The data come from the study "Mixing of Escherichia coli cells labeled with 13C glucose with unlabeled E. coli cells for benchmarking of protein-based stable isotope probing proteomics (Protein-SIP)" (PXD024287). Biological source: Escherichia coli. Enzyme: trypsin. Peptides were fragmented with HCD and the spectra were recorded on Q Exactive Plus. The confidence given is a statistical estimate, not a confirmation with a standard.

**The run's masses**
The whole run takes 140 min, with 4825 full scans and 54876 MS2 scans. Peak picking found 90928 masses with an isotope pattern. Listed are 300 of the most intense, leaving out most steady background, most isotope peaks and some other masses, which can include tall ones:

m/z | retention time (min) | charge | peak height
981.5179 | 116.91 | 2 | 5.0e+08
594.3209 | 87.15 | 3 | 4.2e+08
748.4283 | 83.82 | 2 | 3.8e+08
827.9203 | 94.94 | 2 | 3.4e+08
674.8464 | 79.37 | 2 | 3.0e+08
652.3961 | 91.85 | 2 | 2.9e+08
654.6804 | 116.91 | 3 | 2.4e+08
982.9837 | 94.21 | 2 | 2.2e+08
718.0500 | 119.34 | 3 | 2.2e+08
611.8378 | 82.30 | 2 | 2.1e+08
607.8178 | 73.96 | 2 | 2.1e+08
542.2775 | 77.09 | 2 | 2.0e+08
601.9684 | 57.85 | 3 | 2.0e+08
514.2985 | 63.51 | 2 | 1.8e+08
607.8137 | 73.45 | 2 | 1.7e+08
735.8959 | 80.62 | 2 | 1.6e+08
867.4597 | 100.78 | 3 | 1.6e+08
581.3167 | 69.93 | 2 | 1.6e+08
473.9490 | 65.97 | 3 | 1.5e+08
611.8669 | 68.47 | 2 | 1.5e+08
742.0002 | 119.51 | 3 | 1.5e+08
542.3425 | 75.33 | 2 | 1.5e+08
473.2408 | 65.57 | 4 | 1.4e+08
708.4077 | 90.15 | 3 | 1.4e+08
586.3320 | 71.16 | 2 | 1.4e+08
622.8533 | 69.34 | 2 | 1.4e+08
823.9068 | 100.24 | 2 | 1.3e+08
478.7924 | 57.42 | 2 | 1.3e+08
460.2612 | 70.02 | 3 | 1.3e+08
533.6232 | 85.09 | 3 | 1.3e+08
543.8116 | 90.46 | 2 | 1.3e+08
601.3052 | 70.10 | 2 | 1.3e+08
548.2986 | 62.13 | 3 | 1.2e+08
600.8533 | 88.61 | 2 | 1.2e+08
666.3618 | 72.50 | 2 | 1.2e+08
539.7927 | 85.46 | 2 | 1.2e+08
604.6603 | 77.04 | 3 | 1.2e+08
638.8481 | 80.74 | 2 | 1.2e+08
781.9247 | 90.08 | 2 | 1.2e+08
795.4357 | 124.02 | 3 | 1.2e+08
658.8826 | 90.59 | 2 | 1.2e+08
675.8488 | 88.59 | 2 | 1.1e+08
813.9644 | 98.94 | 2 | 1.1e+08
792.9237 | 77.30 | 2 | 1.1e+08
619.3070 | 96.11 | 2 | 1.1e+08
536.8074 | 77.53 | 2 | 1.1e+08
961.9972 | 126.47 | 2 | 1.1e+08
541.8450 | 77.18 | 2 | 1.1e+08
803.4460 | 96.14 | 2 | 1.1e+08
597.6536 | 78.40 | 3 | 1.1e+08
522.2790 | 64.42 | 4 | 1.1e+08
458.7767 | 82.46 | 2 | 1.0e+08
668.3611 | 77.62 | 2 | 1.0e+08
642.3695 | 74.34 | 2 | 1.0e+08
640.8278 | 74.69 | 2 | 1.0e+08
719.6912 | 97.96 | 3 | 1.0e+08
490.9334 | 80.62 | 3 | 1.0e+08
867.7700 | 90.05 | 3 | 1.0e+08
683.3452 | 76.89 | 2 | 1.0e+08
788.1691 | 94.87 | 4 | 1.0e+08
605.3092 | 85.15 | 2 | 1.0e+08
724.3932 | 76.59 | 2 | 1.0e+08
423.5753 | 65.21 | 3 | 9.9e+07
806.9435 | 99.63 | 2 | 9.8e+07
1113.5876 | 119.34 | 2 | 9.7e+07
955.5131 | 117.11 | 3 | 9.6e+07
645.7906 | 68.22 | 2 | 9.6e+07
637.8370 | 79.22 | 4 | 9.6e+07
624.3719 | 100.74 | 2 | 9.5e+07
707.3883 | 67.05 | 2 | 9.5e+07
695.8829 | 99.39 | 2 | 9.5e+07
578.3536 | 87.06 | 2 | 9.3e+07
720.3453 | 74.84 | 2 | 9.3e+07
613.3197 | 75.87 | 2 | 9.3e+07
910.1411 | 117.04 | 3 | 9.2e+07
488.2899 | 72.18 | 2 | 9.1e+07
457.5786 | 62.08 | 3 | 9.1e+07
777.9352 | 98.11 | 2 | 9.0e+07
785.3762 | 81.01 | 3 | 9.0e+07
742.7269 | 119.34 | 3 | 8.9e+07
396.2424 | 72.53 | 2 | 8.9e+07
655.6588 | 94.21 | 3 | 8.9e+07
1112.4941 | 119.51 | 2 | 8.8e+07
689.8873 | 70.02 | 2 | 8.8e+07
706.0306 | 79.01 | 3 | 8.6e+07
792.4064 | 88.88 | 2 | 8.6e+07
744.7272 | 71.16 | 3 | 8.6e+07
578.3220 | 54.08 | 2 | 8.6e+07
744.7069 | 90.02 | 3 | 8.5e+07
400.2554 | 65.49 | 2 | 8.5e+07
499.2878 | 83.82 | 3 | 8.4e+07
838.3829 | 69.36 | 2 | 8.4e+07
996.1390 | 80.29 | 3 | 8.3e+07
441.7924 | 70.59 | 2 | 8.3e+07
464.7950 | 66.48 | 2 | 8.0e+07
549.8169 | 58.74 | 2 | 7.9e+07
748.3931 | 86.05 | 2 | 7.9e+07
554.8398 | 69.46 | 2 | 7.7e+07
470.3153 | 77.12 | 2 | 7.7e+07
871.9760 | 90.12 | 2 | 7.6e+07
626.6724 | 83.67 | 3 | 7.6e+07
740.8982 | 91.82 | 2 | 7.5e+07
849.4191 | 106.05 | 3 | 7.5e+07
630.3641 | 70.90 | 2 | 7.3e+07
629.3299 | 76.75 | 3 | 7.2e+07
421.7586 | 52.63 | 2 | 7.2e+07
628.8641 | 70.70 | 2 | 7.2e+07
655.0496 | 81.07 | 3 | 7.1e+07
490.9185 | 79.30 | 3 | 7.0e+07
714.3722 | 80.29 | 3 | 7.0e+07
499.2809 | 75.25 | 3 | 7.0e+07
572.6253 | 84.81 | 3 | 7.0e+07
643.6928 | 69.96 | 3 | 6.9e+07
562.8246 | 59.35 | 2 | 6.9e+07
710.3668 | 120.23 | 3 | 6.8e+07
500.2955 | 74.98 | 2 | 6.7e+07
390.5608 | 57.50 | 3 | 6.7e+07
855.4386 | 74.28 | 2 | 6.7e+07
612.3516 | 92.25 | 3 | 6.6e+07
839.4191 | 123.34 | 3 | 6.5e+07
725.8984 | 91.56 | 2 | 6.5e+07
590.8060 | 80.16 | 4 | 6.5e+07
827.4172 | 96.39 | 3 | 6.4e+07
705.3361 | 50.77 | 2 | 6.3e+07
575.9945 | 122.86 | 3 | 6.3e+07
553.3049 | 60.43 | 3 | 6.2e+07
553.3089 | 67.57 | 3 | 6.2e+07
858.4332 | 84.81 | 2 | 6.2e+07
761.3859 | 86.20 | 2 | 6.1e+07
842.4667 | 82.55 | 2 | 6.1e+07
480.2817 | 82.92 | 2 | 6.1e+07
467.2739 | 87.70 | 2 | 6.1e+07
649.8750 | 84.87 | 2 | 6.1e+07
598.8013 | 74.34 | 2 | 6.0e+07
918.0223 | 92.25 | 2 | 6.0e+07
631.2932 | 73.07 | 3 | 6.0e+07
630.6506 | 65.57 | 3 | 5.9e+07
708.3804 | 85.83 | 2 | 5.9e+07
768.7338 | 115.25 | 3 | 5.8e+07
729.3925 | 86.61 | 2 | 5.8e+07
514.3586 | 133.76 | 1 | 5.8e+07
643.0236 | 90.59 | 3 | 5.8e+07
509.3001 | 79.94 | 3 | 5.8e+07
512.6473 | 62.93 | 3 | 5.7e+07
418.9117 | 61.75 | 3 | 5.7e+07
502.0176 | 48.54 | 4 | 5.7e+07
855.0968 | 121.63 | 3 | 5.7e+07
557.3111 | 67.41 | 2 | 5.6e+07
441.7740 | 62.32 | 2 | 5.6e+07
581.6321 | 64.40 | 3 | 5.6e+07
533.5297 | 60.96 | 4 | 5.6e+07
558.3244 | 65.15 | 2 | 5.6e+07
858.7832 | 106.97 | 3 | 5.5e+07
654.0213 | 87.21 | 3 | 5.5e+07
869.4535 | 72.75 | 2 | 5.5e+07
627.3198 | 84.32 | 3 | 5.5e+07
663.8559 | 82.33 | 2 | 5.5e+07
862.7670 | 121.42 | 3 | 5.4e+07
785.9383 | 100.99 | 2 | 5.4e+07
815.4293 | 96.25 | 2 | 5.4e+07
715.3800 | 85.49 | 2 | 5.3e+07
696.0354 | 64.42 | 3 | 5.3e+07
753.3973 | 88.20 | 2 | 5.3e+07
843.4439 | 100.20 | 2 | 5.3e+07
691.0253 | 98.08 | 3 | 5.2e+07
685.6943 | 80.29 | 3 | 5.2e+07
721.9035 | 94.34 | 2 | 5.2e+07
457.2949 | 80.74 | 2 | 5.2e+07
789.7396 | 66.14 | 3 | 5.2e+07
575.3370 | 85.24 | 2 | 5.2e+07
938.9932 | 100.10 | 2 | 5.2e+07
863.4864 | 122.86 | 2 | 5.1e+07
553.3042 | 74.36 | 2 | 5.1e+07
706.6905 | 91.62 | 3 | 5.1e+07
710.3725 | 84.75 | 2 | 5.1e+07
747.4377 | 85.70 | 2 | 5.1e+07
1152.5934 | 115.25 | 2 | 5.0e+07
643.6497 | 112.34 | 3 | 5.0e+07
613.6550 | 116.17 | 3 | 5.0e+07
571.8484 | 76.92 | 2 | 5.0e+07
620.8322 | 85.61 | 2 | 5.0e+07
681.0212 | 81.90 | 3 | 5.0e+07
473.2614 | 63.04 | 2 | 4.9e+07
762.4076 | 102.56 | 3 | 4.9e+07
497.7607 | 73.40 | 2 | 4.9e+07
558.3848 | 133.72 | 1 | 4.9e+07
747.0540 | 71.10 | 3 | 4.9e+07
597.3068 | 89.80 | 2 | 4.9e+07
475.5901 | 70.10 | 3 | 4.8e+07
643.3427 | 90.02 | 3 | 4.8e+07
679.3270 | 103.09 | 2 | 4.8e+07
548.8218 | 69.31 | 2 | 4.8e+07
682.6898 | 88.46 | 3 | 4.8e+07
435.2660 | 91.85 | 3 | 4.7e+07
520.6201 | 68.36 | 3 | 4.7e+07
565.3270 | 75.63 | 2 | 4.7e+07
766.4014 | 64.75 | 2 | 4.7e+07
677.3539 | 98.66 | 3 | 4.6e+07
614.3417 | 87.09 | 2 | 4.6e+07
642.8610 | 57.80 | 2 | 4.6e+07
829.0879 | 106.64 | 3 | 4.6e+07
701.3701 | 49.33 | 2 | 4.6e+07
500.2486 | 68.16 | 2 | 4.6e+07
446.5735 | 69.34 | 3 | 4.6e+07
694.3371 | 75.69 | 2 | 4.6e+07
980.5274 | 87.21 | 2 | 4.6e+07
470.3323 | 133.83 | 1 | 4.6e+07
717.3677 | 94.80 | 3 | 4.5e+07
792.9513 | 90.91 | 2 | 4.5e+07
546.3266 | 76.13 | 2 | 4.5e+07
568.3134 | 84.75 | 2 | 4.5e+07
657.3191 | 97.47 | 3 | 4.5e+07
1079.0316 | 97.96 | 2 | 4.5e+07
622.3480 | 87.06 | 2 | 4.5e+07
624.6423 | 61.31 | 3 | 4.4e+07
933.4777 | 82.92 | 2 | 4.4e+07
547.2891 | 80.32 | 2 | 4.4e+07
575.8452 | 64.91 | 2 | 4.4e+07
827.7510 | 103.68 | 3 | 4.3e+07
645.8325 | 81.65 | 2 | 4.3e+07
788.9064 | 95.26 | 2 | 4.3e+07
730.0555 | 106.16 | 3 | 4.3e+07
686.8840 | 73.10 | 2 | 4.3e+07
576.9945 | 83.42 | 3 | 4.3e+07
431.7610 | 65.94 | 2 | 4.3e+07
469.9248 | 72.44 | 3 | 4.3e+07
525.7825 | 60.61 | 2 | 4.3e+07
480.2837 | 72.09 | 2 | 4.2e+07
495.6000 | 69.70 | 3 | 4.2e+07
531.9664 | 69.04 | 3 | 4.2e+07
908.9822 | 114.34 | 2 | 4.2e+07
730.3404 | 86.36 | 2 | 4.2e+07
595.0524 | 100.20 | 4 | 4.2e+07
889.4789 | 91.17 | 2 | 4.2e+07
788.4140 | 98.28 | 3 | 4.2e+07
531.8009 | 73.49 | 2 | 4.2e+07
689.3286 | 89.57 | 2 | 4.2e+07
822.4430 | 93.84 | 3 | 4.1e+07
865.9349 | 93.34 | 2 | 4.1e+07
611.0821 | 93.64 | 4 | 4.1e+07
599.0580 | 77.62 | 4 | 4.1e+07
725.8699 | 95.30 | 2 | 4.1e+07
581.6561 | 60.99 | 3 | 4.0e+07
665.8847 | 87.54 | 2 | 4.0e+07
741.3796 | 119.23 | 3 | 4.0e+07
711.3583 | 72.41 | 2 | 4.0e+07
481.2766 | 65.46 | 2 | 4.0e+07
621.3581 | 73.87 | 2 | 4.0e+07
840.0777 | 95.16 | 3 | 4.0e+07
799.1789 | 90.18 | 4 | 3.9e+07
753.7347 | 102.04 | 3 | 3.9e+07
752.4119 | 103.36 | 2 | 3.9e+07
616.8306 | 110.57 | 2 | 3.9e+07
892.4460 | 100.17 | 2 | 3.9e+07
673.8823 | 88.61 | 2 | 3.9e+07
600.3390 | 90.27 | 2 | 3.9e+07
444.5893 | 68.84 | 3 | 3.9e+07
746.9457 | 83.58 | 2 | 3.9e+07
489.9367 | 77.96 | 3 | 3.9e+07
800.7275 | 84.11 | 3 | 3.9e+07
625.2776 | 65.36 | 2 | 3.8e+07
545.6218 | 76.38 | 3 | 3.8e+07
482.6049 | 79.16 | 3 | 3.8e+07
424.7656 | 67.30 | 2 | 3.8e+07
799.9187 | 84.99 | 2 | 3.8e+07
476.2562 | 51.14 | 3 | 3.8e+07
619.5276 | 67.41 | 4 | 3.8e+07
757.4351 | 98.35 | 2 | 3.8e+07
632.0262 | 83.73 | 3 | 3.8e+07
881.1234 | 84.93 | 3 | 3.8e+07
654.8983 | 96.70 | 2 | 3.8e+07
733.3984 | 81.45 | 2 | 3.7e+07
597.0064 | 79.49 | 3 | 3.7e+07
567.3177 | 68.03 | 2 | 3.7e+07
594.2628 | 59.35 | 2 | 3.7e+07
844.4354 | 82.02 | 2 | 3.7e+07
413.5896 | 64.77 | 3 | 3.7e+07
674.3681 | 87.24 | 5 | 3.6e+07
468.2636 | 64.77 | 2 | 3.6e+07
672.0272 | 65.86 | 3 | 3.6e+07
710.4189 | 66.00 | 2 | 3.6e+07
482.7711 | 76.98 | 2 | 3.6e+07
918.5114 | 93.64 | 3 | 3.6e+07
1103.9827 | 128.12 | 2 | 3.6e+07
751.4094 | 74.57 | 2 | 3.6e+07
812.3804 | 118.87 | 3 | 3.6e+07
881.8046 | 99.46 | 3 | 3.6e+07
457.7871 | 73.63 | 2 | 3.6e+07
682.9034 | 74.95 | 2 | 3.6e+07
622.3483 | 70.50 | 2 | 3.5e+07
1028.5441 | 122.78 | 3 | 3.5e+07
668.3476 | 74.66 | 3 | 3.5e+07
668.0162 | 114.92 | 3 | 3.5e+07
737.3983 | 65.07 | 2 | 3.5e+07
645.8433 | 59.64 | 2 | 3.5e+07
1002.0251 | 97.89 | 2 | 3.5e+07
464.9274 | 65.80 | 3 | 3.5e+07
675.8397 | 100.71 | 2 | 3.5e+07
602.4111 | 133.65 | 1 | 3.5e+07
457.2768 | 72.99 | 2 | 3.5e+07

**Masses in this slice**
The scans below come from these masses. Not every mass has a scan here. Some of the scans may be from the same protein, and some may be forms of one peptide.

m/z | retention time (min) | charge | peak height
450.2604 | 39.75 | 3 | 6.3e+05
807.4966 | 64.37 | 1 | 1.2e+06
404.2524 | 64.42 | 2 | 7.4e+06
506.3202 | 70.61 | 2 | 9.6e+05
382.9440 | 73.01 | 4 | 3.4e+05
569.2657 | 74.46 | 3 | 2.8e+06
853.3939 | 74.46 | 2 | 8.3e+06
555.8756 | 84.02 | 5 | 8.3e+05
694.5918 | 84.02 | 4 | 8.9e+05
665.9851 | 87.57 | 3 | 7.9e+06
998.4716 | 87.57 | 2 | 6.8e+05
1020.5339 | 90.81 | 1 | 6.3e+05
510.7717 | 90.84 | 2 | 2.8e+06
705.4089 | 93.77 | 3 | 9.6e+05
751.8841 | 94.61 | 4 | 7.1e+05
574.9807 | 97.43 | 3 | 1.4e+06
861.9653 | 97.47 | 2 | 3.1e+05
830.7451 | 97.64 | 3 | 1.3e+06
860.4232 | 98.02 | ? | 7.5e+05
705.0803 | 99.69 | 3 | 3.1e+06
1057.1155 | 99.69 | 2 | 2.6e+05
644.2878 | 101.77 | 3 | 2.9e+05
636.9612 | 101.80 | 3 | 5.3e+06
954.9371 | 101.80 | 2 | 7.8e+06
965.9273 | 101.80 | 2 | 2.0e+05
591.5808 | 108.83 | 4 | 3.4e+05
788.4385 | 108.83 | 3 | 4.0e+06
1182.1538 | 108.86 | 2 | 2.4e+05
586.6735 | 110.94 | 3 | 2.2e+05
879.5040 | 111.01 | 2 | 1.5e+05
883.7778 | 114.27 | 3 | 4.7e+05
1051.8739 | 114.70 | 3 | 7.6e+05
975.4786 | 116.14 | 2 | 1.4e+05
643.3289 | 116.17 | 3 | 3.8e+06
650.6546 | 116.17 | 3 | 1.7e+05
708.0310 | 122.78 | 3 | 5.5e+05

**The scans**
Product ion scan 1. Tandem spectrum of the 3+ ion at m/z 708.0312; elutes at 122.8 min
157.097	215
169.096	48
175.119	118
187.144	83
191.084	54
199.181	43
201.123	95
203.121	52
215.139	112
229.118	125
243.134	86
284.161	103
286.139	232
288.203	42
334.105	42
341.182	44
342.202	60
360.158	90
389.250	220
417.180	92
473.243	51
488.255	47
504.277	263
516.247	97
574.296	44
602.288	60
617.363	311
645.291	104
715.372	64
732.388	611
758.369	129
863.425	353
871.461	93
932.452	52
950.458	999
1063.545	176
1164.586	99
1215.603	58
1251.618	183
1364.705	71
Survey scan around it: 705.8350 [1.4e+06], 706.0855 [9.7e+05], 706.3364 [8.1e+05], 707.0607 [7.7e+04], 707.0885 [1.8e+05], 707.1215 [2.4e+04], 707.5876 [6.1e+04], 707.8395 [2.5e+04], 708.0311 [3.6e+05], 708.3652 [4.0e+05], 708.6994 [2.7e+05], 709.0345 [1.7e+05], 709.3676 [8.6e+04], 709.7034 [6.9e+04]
Possible identities: {"GVEMVEILSTLSMDIDTLR": "very strong, 99%"}
Protein: GTP pyrophosphokinase (relA, P0AG22)
Assignments:
mz,ion
175.119,y1
288.203,y2
389.250,y3
504.277,y4
617.363,y5
732.388,y6
863.425,y7
950.458,y8
1063.545,y9
1164.586,y10
1251.618,y11
1364.705,y12
157.097,b2
286.139,b3
417.180,b4
516.247,b5
645.291,b6
758.369,b7
871.461,b8
932.452,y8-H2O
488.255,a5
187.144,internal TL-CO
201.123,internal LS
215.139,internal TL
229.118,internal VE
243.134,internal EI
334.105,internal SMD
342.202,internal VEI
360.158,internal VEM
473.243,internal MVEI

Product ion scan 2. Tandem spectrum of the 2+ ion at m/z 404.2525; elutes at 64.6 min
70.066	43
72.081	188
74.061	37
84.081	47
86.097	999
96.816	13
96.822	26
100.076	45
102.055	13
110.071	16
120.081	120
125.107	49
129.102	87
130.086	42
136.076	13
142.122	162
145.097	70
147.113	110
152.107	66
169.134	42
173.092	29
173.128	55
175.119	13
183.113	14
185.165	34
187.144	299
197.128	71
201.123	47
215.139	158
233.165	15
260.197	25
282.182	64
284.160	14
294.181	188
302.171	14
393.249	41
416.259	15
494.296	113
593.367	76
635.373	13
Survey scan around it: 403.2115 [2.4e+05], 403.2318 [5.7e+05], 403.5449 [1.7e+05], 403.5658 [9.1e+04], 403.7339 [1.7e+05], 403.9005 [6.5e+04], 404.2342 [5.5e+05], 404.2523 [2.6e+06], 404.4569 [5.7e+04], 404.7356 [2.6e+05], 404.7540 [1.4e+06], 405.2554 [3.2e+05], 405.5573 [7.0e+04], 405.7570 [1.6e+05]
Possible identities: {"LTVTVFK": "very strong, 99%"}
Protein: Aconitate hydratase B (acnB, P36683)
Assignments:
mz,ion
147.113,y1
294.181,y2
393.249,y3
494.296,y4
593.367,y5
215.139,b2
129.102,y1-H2O
130.086,y1-NH3
197.128,b2-H2O
187.144,a2
173.128,internal TV-CO
183.113,internal TV-H2O
201.123,internal TV
284.160,internal TVT-H2O
302.171,internal TVT
72.081,immonium V
74.061,immonium T
84.081,immonium K-NH3
86.097,immonium L/I
120.081,immonium F

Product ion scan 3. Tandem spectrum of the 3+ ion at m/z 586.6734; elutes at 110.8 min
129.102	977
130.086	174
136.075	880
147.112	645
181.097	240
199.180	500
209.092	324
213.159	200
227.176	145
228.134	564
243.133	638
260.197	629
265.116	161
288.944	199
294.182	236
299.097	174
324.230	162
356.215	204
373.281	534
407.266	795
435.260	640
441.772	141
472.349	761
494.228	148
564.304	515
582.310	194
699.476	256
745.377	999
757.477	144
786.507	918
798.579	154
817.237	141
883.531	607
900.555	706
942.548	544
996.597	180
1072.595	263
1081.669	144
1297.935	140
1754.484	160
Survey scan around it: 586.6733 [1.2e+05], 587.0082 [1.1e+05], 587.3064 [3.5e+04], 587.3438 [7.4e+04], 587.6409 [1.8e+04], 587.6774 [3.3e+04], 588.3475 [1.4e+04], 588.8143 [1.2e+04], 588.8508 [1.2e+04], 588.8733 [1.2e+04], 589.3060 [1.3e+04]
Possible identities: {"EPIIEYLNSNIVLLK": "very strong, 99%"}
Protein: Aconitate hydratase B (acnB, P36683)
Assignments:
mz,ion
147.112,y1
260.197,y2
373.281,y3
472.349,y4
699.476,y6
786.507,y7
900.555,y8
582.310,b5
745.377,b6
129.102,y1-H2O
130.086,y1-NH3
883.531,y8-NH3
441.772,y8-H2O++
209.092,b2-H2O
435.260,b4-H2O
564.304,b5-H2O
199.180,internal II-CO
213.159,internal IV
227.176,internal II
228.134,internal LN
243.133,internal IE
324.230,internal PII
356.215,internal IIE
136.075,immonium Y

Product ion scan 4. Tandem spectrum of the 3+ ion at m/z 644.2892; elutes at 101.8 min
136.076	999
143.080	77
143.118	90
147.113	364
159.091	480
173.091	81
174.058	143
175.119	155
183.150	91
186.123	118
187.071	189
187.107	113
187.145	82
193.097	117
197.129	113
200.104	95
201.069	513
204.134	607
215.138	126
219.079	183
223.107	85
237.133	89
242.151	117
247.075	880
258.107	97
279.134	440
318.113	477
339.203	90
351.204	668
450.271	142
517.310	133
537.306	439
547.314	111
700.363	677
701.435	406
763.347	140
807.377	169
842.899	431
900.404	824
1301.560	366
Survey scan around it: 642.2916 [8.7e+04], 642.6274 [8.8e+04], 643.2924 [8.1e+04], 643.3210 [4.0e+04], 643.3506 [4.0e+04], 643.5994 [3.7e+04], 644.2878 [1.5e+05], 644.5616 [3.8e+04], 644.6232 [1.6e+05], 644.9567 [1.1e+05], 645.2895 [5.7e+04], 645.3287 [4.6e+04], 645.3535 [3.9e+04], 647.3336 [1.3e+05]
Possible identities: {"MDAAQLTEEGYYSVFGK + a sodium ion in place of a proton (+21.982 Da) (site open)": "strong, 90%"}
Protein: Aconitate hydratase B (acnB, P36683)
Assignments:
mz,ion
147.113,y1
204.134,y2
351.204,y3
450.271,y4
537.306,y5
700.363,y6
1301.560,y11
807.377,y14++
842.899,y15++
900.404,y16++
247.075,b2
318.113,b3
186.123,y2-H2O
187.107,y2-NH3
763.347,y13-NH3++
219.079,a2
143.080,internal AA
187.071,internal DA
187.145,internal LT-CO
197.129,internal LT-H2O
200.104,internal AQ
215.138,internal LT
242.151,internal QL
258.107,internal DAA
136.076,immonium Y

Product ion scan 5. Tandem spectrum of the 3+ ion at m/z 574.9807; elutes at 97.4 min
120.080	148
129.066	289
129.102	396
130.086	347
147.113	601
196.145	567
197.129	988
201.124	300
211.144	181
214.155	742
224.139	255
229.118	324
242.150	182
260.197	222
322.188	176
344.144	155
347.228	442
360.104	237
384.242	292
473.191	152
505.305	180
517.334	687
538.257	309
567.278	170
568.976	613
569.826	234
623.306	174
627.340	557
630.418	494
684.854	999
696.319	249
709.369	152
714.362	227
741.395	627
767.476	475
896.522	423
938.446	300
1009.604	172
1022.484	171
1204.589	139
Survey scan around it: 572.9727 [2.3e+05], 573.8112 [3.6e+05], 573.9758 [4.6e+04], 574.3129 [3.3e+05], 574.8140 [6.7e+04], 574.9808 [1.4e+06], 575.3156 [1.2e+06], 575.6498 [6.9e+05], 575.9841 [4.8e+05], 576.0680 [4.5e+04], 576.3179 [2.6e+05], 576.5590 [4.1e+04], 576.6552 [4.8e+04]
Possible identities: {"QILDDELEHLGISLK": "very strong, 99%"}
Protein: GTP pyrophosphokinase (relA, P0AG22)
Assignments:
mz,ion
147.113,y1
260.197,y2
347.228,y3
517.334,y5
630.418,y6
767.476,y7
384.242,y7++
896.522,y8
1009.604,y9
505.305,y9++
569.826,y10++
627.340,y11++
684.854,y12++
741.395,y13++
242.150,b2
129.102,y1-H2O
130.086,y1-NH3
224.139,b2-H2O
567.278,b5-H2O
696.319,b6-H2O
938.446,b8-H2O
538.257,b9-H2O++
623.306,b11-H2O++
214.155,a2
568.976,precursor-H2O+++
201.124,internal IS
229.118,internal LD
344.144,internal LDD
360.104,internal DDE
473.191,internal LDDE

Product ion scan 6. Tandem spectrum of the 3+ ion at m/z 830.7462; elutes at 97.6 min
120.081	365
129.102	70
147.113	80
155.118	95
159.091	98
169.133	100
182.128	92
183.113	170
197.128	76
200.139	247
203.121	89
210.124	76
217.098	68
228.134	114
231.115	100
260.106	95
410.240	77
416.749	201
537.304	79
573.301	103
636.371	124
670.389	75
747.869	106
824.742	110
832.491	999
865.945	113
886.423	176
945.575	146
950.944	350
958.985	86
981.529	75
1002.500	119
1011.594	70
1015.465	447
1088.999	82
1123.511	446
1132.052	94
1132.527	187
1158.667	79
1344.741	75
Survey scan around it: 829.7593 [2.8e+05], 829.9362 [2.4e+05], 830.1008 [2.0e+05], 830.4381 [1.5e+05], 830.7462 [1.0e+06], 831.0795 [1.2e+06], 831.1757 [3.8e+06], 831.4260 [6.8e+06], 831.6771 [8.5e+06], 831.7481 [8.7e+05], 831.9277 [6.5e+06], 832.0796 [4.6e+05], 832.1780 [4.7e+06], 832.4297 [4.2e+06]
Possible identities: {"QVMQSWADAEWFLNRPALAEK": "strong, 90%"}
Protein: Aconitate hydratase B (acnB, P36683)
Assignments:
mz,ion
147.113,y1
1011.594,y9
1158.667,y10
1344.741,y11
865.945,y15++
958.985,y16++
1002.500,y17++
1132.052,y19++
228.134,b2
129.102,y1-H2O
210.124,b2-H2O
200.139,a2
824.742,precursor-H2O+++
120.081,immonium F
159.091,immonium W

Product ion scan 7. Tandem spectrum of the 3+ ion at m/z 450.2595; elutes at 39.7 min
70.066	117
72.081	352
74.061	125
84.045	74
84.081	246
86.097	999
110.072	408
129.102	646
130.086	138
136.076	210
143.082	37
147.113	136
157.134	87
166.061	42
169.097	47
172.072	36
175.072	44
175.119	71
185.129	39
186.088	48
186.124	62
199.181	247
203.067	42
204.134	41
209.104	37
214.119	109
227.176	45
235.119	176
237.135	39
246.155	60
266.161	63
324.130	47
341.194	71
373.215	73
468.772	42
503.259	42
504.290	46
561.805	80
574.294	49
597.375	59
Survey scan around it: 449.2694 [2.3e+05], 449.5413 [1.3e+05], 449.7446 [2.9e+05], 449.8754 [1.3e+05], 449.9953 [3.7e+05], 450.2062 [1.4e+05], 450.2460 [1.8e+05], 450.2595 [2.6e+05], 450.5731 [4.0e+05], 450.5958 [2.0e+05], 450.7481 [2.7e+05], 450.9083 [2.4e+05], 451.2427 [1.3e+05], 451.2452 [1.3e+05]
Possible identities: {"LLDAHKGQLPTR": "strong, 90%"}
Protein: Aconitate hydratase B (acnB, P36683)
Assignments:
mz,ion
175.119,y1
373.215,y3
468.772,y8++
504.290,y9++
561.805,y10++
227.176,b2
199.181,a2
324.130,internal DAH
70.066,immonium P
74.061,immonium T
84.045,immonium Q-NH3
84.081,immonium K-NH3
86.097,immonium L/I
110.072,immonium H

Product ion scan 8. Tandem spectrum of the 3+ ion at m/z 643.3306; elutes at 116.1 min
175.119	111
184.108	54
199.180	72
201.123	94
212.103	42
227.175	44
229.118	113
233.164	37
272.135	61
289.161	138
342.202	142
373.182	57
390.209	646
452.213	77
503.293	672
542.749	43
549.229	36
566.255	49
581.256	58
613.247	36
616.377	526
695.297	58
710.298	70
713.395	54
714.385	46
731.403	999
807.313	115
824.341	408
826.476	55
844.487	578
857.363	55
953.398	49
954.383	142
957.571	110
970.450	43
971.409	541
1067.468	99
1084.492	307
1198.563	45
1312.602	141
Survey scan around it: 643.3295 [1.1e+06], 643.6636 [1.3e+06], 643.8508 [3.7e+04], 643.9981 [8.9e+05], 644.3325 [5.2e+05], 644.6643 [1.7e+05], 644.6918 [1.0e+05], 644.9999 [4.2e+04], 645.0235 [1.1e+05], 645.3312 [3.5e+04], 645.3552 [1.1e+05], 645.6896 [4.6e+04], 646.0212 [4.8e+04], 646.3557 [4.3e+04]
Possible identities: {"NPPAGEEEFLLDLLTNR": "very strong, 99%"}
Protein: Aconitate hydratase B (acnB, P36683)
Assignments:
mz,ion
175.119,y1
289.161,y2
390.209,y3
503.293,y4
616.377,y5
731.403,y6
844.487,y7
957.571,y8
212.103,b2
566.255,b6
695.297,b7
824.341,b8
971.409,b9
1084.492,b10
1312.602,b12
272.135,y2-NH3
373.182,y3-NH3
713.395,y6-H2O
826.476,y7-H2O
549.229,b6-NH3
807.313,b8-NH3
953.398,b9-H2O
954.383,b9-NH3
1067.468,b10-NH3
184.108,a2
199.180,internal LL-CO
201.123,internal LD-CO
227.175,internal LL
229.118,internal LD
342.202,internal LLD
452.213,internal PPAGE
581.256,internal PPAGEE
613.247,internal PAGEEE

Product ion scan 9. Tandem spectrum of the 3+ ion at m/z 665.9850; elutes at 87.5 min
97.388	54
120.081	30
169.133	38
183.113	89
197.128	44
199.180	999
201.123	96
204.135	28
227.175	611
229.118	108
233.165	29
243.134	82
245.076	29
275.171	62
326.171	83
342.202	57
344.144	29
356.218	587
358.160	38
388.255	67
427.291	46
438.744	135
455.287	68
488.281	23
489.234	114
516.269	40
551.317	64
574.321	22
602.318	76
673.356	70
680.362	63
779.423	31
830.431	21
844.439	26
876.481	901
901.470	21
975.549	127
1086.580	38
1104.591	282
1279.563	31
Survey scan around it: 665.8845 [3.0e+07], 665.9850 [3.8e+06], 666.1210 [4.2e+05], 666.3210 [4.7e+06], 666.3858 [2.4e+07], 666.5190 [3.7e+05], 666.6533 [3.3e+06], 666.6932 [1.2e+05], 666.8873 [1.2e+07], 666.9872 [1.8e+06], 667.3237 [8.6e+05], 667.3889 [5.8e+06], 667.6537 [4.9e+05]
Possible identities: {"IDEVFIGSC(cam)MTNIGHFR": "strong, 90%"}
Protein: Aconitate hydratase B (acnB, P36683)
Assignments:
mz,ion
516.269,y4
844.439,y7
1279.563,y11
229.118,b2
358.160,b3
201.123,a2
120.081,immonium F
Likely co-fragmented peptide: LIEVPVEYIAGK (2+), giving y2 204.135, b2 227.175, y3 275.171, b3 356.218, y4 388.255, b4 455.287, y5 551.317, y6 680.362, y7 779.423, y8 876.481, y9 975.549, y10 1104.591

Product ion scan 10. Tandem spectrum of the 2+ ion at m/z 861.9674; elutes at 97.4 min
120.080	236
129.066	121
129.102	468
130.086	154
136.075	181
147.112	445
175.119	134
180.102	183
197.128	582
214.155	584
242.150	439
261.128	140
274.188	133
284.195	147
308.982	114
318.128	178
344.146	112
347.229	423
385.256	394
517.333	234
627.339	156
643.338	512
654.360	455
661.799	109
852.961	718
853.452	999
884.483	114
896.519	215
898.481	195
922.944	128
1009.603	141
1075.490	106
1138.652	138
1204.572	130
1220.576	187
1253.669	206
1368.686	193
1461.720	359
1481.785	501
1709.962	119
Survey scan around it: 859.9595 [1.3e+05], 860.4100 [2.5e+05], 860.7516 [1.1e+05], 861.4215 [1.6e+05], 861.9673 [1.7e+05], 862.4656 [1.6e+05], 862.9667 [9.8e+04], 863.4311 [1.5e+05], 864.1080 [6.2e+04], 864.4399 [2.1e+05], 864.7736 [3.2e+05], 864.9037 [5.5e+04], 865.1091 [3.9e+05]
The same neutral mass as scan 5, at another charge and at about the same time. Shared peaks include that scan's b2, y1, y3, y5, y8, y9 and y11++.
Possible identities: {"QILDDELEHLGISLK": "very strong, 99%"}
Protein: GTP pyrophosphokinase (relA, P0AG22)
Assignments:
mz,ion
147.112,y1
347.229,y3
517.333,y5
896.519,y8
1009.603,y9
1138.652,y10
1253.669,y11
627.339,y11++
1368.686,y12
1481.785,y13
242.150,b2
129.102,y1-H2O
130.086,y1-NH3
214.155,a2
852.961,precursor-H2O++
853.452,precursor-NH3++
284.195,internal LGI
344.146,internal LDD

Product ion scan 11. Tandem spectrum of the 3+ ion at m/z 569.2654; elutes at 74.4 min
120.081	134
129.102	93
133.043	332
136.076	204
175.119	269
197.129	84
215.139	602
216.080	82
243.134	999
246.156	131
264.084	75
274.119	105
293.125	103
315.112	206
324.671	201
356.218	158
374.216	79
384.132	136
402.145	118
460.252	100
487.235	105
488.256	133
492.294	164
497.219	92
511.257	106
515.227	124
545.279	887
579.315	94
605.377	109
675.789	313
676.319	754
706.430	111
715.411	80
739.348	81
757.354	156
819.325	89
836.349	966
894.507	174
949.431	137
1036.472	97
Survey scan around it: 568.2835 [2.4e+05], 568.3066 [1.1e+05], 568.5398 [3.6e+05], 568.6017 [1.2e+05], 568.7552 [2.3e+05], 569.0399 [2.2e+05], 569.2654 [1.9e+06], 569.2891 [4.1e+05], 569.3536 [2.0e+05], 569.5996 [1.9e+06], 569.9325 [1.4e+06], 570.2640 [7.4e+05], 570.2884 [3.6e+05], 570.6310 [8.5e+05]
Possible identities: {"IEIPGC(cam)SLC(cam)MGNQAR": "very strong, 99%"}
Protein: Aconitate hydratase B (acnB, P36683)
Assignments:
mz,ion
175.119,y1
246.156,y2
374.216,y3
488.256,y4
545.279,y5
676.319,y6
836.349,y7
949.431,y8
1036.472,y9
675.789,y12++
243.134,b2
356.218,b3
757.354,b7
819.325,y7-NH3
739.348,b7-H2O
215.139,a2
274.119,internal LC(cam)
315.112,internal PGC(cam)
402.145,internal PGC(cam)S
515.227,internal PGC(cam)SL
133.043,immonium C(cam)

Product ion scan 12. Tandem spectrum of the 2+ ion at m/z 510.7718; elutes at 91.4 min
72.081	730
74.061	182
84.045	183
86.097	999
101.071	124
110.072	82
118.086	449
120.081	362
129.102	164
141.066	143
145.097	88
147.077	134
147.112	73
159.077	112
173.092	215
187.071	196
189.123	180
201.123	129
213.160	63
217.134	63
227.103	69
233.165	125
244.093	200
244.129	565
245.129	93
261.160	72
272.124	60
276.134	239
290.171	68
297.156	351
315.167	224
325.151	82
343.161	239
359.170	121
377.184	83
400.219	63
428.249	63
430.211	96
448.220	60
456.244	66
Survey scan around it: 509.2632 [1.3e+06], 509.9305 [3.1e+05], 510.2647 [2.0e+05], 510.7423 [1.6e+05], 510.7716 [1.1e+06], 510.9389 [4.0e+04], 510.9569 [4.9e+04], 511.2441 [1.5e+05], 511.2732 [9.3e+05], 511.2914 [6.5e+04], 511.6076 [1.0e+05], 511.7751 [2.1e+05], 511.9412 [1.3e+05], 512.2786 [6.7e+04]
Possible identities: {"ADGVIFQTAV": "very strong, 99%"}
Protein: Aconitate hydratase B (acnB, P36683)
Assignments:
mz,ion
118.086,y1
189.123,y2
290.171,y3
187.071,b2
244.093,b3
343.161,b4
456.244,b5
400.219,y4-H2O
325.151,b4-H2O
159.077,a2
315.167,a4
428.249,a5
145.097,internal TA-CO
173.092,internal TA
213.160,internal VI
233.165,internal IF-CO
261.160,internal IF
272.124,internal DGV
276.134,internal FQ
359.170,internal FQT-H2O
377.184,internal FQT
448.220,internal FQTA
72.081,immonium V
74.061,immonium T
84.045,immonium Q-NH3
86.097,immonium L/I
101.071,immonium Q
120.081,immonium F

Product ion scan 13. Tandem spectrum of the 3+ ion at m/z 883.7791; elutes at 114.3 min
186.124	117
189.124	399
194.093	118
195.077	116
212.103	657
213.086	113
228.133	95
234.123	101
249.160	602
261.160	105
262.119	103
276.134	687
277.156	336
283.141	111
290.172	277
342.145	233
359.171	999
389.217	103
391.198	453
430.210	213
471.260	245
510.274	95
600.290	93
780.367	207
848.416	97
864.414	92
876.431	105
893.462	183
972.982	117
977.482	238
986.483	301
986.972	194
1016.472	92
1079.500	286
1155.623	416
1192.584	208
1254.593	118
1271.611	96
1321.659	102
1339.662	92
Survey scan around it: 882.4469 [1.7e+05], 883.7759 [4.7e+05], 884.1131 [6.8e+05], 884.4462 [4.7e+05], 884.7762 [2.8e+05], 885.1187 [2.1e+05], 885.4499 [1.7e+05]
Possible identities: {"YLNFNQLSQYTEKADGVIFQTAV": "strong, 90%"}
Protein: Aconitate hydratase B (acnB, P36683)
Assignments:
mz,ion
189.124,y2
290.172,y3
277.156,b2
391.198,b3
780.367,b6
893.462,b7
1271.611,b10
986.483,b17++
876.431,b7-NH3
1254.593,b10-NH3
977.482,b17-H2O++
249.160,a2
389.217,internal IFQ

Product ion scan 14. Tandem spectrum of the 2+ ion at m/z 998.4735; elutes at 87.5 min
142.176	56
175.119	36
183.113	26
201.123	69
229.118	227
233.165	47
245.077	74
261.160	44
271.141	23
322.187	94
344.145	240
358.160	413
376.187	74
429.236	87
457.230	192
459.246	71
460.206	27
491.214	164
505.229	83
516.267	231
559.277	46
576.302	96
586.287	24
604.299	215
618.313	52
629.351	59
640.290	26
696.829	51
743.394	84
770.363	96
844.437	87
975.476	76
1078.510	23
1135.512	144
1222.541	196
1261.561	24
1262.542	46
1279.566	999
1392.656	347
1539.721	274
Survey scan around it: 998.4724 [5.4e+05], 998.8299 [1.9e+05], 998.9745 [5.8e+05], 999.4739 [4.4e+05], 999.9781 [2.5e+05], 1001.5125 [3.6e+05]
Same neutral mass as scan 9, at another charge and at about the same time. Recurring here: that scan's b2, b3, y4, y7 and y11.
Possible identities: {"IDEVFIGSC(cam)MTNIGHFR": "very strong, 99%"}
Protein: Aconitate hydratase B (acnB, P36683)
Assignments:
mz,ion
175.119,y1
322.187,y2
459.246,y3
516.267,y4
629.351,y5
743.394,y6
844.437,y7
975.476,y8
1135.512,y9
1222.541,y10
1279.566,y11
640.290,y11++
1392.656,y12
696.829,y12++
1539.721,y13
770.363,y13++
229.118,b2
358.160,b3
457.230,b4
604.299,b5
1261.561,y11-H2O
1262.542,y11-NH3
586.287,b5-H2O
201.123,a2
429.236,a4
576.302,a5
233.165,internal FI-CO
245.077,internal DE
261.160,internal FI
344.145,internal DEV
376.187,internal EVF
491.214,internal DEVF

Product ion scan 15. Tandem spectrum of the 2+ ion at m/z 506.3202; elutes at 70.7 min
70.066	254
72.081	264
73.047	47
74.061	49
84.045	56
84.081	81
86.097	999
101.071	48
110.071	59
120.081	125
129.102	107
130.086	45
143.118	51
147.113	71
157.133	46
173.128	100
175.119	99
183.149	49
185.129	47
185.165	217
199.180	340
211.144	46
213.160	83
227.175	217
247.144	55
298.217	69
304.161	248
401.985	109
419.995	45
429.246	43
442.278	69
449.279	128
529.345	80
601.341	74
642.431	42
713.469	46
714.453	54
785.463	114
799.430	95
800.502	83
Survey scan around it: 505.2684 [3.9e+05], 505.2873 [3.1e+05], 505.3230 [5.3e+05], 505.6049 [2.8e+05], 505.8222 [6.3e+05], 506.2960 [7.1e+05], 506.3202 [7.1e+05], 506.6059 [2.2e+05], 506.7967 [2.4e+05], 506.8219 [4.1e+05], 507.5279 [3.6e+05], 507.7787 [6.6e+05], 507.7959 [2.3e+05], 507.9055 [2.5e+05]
Possible identities: {"LLAIQQLGR": "very strong, 98%"}
Protein: Lipopolysaccharide assembly protein B (lapB, P0AB60)
Assignments:
mz,ion
175.119,y1
601.341,y5
785.463,y7
227.175,b2
199.180,a2
84.045,immonium Q-NH3
86.097,immonium L/I
101.071,immonium Q

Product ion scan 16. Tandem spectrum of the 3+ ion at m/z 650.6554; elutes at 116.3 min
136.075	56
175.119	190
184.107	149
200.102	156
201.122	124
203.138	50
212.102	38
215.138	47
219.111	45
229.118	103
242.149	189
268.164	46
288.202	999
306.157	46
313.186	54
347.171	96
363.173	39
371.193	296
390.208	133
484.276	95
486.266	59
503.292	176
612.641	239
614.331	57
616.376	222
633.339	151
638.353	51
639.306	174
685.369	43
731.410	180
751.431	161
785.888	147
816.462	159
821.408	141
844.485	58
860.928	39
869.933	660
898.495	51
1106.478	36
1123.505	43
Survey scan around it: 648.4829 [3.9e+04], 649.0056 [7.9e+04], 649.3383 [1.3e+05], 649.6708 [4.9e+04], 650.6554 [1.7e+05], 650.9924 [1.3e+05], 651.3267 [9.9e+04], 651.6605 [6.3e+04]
Compared with scan 8, this peptide measures about 21.97 Da heavier. The peaks in common include scan 8's b2, y1, y3, y4, y5, y6 and y7. Shifted by that mass: that scan's b10 to 1106.478.
Possible identities: {"NPPAGEEEFLLDLLTNR, carrying a sodium ion in place of a proton (+21.982 Da) at an undetermined site": "strong, 90%"}
Protein: Aconitate hydratase B (acnB, P36683)
Assignments:
mz,ion
175.119,y1
390.208,y3
503.292,y4
616.376,y5
731.410,y6
844.485,y7
785.888,y13++
821.408,y14++
869.933,y15++
612.641,y16+++
212.102,b2
1106.478,b10
486.266,y4-NH3
860.928,y15-H2O++
363.173,b4-NH3
184.107,a2

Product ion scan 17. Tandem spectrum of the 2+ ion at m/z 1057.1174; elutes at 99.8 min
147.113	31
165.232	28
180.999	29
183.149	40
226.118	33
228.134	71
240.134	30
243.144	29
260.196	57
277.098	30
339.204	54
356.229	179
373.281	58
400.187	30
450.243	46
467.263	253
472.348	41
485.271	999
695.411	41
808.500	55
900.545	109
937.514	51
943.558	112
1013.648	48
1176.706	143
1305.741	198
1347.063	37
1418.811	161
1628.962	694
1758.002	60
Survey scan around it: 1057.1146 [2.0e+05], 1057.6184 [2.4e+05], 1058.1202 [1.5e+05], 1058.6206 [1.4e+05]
Against scan 3, this peptide measures about 355.22 Da heavier. Recurring here: that scan's y1, y2, y3, y4 and y8.
Possible identities: {"LNKEPIIEYLNSNIVLLK": "very strong, 99%"}
Protein: Aconitate hydratase B (acnB, P36683)
Assignments:
mz,ion
147.113,y1
260.196,y2
373.281,y3
472.348,y4
900.545,y8
1013.648,y9
1176.706,y10
1305.741,y11
1418.811,y12
1628.962,y14
1758.002,y15
943.558,y16++
228.134,b2
356.229,b3
485.271,b4
695.411,b6
808.500,b7
339.204,b3-NH3
467.263,b4-H2O
243.144,internal NK

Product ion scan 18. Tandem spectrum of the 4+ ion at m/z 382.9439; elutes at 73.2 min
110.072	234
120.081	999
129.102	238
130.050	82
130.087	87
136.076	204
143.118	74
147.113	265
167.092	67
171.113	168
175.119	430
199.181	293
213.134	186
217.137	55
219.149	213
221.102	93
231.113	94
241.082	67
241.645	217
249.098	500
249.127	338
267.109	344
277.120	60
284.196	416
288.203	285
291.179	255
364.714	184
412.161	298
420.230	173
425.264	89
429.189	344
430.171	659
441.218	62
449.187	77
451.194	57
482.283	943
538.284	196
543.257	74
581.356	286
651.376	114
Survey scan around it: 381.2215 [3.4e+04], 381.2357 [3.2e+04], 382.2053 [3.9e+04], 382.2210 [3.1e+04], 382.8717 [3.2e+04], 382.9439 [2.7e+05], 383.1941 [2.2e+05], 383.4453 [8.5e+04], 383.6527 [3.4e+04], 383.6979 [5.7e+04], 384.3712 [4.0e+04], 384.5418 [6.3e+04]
Possible identities: {"EHYIEEFVGHLR": "very strong, 99%"}
Protein: GTP pyrophosphokinase (relA, P0AG22)
Assignments:
mz,ion
175.119,y1
288.203,y2
425.264,y3
213.134,y3++
482.283,y4
241.645,y4++
581.356,y5
291.179,y5++
364.714,y6++
267.109,b2
430.171,b3
543.257,b4
420.230,y7-H2O++
249.098,b2-H2O
412.161,b3-H2O
277.120,internal EF
110.072,immonium H
120.081,immonium F
136.076,immonium Y

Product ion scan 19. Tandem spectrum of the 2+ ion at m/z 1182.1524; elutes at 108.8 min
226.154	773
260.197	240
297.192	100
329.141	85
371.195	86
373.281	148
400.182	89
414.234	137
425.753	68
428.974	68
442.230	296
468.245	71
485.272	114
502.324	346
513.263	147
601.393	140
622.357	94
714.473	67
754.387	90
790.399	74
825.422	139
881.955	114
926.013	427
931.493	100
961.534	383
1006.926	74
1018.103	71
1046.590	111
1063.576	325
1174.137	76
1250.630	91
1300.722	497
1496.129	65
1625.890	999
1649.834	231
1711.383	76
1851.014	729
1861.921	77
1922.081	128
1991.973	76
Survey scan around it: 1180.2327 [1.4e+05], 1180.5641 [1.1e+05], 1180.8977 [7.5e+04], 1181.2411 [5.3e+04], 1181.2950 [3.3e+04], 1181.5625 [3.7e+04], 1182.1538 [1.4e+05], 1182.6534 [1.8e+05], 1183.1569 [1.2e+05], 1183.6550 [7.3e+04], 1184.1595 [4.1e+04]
Possible identities: {"AAEGIAPKPLDANQMAALVELLK": "very strong, 99%"}
Protein: Aconitate hydratase B (acnB, P36683)
Assignments:
mz,ion
260.197,y2
373.281,y3
502.324,y4
601.393,y5
714.473,y6
1300.722,y12
1625.890,y15
1851.014,y17
926.013,y17++
1922.081,y18
961.534,y18++
1018.103,y19++
1046.590,y20++
329.141,b4
442.230,b5
513.263,b6
1063.576,b11
754.387,b15++
1649.834,b17
825.422,b17++
881.955,b18++
931.493,b19++
414.234,a5
485.272,a6
226.154,internal PK
297.192,internal APK
622.357,internal PKPLDA

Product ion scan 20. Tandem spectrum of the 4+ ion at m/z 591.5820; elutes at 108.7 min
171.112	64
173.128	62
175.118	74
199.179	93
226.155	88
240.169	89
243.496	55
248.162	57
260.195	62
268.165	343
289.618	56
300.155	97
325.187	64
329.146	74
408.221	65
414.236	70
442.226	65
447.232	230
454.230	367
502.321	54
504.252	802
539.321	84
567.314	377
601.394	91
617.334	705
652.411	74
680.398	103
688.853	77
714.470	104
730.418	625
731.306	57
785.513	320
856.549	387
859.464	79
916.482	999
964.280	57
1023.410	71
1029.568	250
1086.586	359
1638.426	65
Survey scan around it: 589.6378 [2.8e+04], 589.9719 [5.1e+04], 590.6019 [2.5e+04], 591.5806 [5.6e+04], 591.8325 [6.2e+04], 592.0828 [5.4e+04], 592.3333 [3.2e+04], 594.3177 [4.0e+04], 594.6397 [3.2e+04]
Same neutral mass as scan 19, at another charge and at about the same time. The peaks in common include scan 19's b4, b5, y2, y4, y5 and y6.
Possible identities: {"AAEGIAPKPLDANQMAALVELLK": "strong, 90%"}
Protein: Aconitate hydratase B (acnB, P36683)
Assignments:
mz,ion
260.195,y2
502.321,y4
601.394,y5
714.470,y6
785.513,y7
856.549,y8
329.146,b4
442.226,b5
688.853,b14++
414.236,a5

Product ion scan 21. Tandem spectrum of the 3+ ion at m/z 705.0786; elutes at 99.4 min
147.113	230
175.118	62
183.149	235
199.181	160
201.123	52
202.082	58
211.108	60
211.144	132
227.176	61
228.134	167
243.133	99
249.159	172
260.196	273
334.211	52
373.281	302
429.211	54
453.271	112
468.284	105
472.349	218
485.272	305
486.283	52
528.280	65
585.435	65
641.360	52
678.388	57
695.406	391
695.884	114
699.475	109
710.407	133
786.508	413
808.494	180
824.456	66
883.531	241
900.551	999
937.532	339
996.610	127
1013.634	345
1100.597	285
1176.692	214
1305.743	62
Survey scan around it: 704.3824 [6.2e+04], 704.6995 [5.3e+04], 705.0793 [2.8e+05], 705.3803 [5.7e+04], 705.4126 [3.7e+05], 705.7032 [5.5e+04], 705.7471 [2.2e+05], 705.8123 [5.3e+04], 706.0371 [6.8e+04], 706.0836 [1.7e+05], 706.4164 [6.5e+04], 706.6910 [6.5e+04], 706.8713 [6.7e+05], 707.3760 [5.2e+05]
The same neutral mass as scan 17, at another charge and at about the same time. The peaks in common include scan 17's y1, y2, y3, y4, y8, y9, y10 and y11.
Possible identities: {"LNKEPIIEYLNSNIVLLK": "very strong, 99%"}
Protein: Aconitate hydratase B (acnB, P36683)
Assignments:
mz,ion
147.113,y1
260.196,y2
373.281,y3
472.349,y4
585.435,y5
699.475,y6
786.508,y7
900.551,y8
1013.634,y9
1176.692,y10
1305.743,y11
228.134,b2
485.272,b4
695.406,b6
808.494,b7
937.532,b8
1100.597,b9
883.531,y8-NH3
996.610,y9-NH3
211.108,b2-NH3
678.388,b6-NH3
183.149,internal PI-CO
199.181,internal II-CO
202.082,internal NS
211.144,internal PI
227.176,internal II
243.133,internal IE
429.211,internal LNSN
453.271,internal EPII
468.284,internal KEPI

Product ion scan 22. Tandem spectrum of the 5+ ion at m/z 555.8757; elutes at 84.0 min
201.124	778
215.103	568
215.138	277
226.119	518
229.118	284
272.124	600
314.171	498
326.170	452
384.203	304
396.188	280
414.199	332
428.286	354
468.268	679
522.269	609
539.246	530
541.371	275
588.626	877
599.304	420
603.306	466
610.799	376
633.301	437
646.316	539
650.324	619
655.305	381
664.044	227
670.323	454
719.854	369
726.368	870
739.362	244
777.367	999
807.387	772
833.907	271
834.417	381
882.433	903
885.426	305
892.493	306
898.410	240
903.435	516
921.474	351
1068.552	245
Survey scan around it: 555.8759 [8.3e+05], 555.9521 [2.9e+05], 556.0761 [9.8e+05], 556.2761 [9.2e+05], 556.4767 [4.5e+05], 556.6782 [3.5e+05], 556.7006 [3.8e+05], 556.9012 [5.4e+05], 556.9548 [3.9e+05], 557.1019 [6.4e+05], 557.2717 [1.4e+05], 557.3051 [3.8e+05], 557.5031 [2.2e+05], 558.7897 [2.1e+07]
Possible identities: {"GDVVDLPAGSTPLDFAYHIHSDVGHR": "strong, 90%"}
Protein: GTP pyrophosphokinase (relA, P0AG22)
Assignments:
mz,ion
468.268,y4
670.323,y6
807.387,y7
610.799,y10++
646.316,y11++
719.854,y12++
777.367,y13++
833.907,y14++
882.433,y15++
588.626,y15+++
272.124,b3
599.304,b6
903.435,y8-NH3
201.124,internal DL-CO
215.103,internal DV
226.119,internal PAG
229.118,internal DL
314.171,internal DVV
326.170,internal DLP
414.199,internal PAGST

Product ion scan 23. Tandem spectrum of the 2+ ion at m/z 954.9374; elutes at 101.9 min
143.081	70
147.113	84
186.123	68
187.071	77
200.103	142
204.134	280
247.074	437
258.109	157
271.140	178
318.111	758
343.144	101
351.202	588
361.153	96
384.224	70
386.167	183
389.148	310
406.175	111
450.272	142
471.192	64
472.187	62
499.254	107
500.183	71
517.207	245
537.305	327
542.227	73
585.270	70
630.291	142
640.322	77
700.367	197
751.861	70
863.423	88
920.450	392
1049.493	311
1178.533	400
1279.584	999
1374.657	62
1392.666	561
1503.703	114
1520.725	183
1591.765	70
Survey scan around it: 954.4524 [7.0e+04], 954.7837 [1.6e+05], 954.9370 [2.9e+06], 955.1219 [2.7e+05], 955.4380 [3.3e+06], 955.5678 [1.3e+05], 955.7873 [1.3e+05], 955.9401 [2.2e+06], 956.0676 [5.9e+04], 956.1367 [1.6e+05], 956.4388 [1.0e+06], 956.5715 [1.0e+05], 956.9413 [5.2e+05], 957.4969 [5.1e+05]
Relative to scan 4, this peptide measures about 21.99 Da lighter. The peaks in common include that scan's b2, b3, y1, y2, y3, y4, y5 and y6. Moved by the same mass: that scan's y11 to 1279.584.
Possible identities: {"MDAAQLTEEGYYSVFGK": "very strong, 99%"}
Protein: Aconitate hydratase B (acnB, P36683)
Assignments:
mz,ion
147.113,y1
204.134,y2
351.202,y3
450.272,y4
537.305,y5
700.367,y6
863.423,y7
920.450,y8
1049.493,y9
1178.533,y10
1279.584,y11
1392.666,y12
1520.725,y13
1591.765,y14
247.074,b2
318.111,b3
389.148,b4
517.207,b5
630.291,b6
186.123,y2-H2O
1374.657,y12-H2O
1503.703,y13-NH3
751.861,y13-H2O++
500.183,b5-NH3
361.153,a4
143.081,internal AA
187.071,internal DA
200.103,internal AQ
258.109,internal DAA
271.140,internal AAQ
384.224,internal AAQL
386.167,internal DAAQ

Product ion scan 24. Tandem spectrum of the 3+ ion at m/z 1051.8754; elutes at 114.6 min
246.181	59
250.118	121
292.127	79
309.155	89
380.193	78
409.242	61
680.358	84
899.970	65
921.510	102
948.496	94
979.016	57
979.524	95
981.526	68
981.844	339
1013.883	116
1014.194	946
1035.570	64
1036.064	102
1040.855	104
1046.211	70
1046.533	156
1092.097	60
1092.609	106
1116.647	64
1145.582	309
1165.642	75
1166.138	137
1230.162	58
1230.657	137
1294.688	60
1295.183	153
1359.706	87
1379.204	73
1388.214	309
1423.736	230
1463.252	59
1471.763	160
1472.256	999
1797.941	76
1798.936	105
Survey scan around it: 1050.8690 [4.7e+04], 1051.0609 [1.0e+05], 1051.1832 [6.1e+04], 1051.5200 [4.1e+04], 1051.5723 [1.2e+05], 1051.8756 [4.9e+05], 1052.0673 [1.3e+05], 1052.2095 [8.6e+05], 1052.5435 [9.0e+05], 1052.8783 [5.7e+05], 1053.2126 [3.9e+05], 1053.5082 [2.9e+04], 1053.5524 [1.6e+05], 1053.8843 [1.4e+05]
Possible identities: {"NPPAGEEEFLLDLLTNRVPPGVDEAAYVK": "very strong, 99%"}
Protein: Aconitate hydratase B (acnB, P36683)
Assignments:
mz,ion
246.181,y2
409.242,y3
680.358,y6
1145.582,y11
921.510,y17++
979.016,y18++
1035.570,y19++
1092.097,y20++
1165.642,y21++
1230.162,y22++
1294.688,y23++
1471.763,y27++
309.155,b3
380.193,b4
1379.204,y25-NH3++
1463.252,y27-NH3++
292.127,b3-NH3
1046.211,precursor-NH3+++
979.524,y18++ M+1
1036.064,y19++ M+1
1166.138,y21++ M+1
1230.657,y22++ M+1
1295.183,y23++ M+1

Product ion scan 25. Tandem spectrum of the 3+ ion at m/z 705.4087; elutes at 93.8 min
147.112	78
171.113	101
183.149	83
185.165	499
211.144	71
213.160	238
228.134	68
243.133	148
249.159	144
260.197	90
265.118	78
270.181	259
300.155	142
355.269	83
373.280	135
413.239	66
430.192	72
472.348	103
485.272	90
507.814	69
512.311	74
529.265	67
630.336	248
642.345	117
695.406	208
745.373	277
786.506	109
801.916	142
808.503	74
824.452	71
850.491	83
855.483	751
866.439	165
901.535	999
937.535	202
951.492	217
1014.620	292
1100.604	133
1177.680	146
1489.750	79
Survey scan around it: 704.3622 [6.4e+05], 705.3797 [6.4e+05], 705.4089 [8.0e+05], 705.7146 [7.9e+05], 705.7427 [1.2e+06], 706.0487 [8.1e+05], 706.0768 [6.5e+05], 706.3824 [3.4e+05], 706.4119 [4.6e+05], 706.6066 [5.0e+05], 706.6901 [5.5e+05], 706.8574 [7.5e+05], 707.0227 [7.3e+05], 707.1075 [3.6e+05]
Against scan 17, this peptide measures about 0.98 Da heavier. Recurring here: that scan's b2, b4, b6, y1, y2, y3 and y4. Moved by the same mass: that scan's y8 to 901.535, y9 to 1014.620, y10 to 1177.680.
Possible identities: {"LNKEPIIEYLN(deam)SNIVLLK": "strong, 95%"}
Protein: Aconitate hydratase B (acnB, P36683)
Assignments:
mz,ion
147.112,y1
260.197,y2
373.280,y3
472.348,y4
786.506,y7
901.535,y8
1014.620,y9
507.814,y9++
1177.680,y10
228.134,b2
485.272,b4
695.406,b6
937.535,b8
1100.604,b9
355.269,y3-H2O
430.192,internal LN(deam)SN

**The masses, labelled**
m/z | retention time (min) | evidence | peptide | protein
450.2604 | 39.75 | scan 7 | LLDAHKGQLPTR | acnB
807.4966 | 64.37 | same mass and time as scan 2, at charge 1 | LTVTVFK | acnB
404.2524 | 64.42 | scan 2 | LTVTVFK | acnB
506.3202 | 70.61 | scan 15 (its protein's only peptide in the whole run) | LLAIQQLGR | lapB (rests on one peptide)
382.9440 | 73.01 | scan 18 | EHYIEEFVGHLR | relA
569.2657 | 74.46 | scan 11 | IEIPGC(cam)SLC(cam)MGNQAR | acnB
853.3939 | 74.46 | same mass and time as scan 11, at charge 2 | IEIPGC(cam)SLC(cam)MGNQAR | acnB
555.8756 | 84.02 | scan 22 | GDVVDLPAGSTPLDFAYHIHSDVGHR | relA
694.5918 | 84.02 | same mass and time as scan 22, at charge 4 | GDVVDLPAGSTPLDFAYHIHSDVGHR | relA
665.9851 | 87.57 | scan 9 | IDEVFIGSC(cam)MTNIGHFR | acnB
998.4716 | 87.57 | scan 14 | IDEVFIGSC(cam)MTNIGHFR | acnB
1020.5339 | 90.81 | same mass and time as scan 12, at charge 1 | ADGVIFQTAV | acnB
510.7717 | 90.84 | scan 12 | ADGVIFQTAV | acnB
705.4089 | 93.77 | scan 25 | LNKEPIIEYLN(deam)SNIVLLK | acnB
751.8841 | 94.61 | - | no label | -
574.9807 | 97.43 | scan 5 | QILDDELEHLGISLK | relA
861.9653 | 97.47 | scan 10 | QILDDELEHLGISLK | relA
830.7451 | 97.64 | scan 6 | QVMQSWADAEWFLNRPALAEK | acnB
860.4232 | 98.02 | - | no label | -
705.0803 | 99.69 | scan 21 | LNKEPIIEYLNSNIVLLK | acnB
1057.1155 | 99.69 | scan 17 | LNKEPIIEYLNSNIVLLK | acnB
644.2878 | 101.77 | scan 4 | MDAAQLTEEGYYSVFGK + a sodium ion in place of a proton (+21.982 Da) (site open) | acnB
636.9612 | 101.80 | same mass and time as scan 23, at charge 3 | MDAAQLTEEGYYSVFGK | acnB
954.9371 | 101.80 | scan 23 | MDAAQLTEEGYYSVFGK | acnB
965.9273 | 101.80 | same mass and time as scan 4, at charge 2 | MDAAQLTEEGYYSVFGK + a sodium ion in place of a proton (+21.982 Da) (site open) | acnB
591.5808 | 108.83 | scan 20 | AAEGIAPKPLDANQMAALVELLK | acnB
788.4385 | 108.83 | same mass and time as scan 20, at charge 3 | AAEGIAPKPLDANQMAALVELLK | acnB
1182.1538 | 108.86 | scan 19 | AAEGIAPKPLDANQMAALVELLK | acnB
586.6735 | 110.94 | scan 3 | EPIIEYLNSNIVLLK | acnB
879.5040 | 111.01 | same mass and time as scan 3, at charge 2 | EPIIEYLNSNIVLLK | acnB
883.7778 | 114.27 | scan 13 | YLNFNQLSQYTEKADGVIFQTAV | acnB
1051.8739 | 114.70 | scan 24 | NPPAGEEEFLLDLLTNRVPPGVDEAAYVK | acnB
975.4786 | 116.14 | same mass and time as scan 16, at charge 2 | NPPAGEEEFLLDLLTNR + a sodium ion in place of a proton (+21.982 Da) (site open) | acnB
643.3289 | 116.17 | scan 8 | NPPAGEEEFLLDLLTNR | acnB
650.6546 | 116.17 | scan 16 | NPPAGEEEFLLDLLTNR with a sodium ion in place of a proton (+21.982 Da); the site is not settled | acnB
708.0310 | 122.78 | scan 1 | GVEMVEILSTLSMDIDTLR | relA

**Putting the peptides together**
- Scans 1, 5, 10, 18 and 22: 4 peptides of GTP pyrophosphokinase (relA, P0AG22). These scans cover residues 59-77, 226-237, 413-438 and 510-524 of its 744 residues.
- Scans 2, 3, 4, 6, 7, 8, 9, 11, 12, 13, 14, 16, 17, 19, 20, 21, 23, 24 and 25: 13 peptides of Aconitate hydratase B (acnB, P36683). These scans cover residues 13-64, 145-172, 611-628, 702-718, 723-734, 743-759, 764-778 and 843-865 of its 865 residues.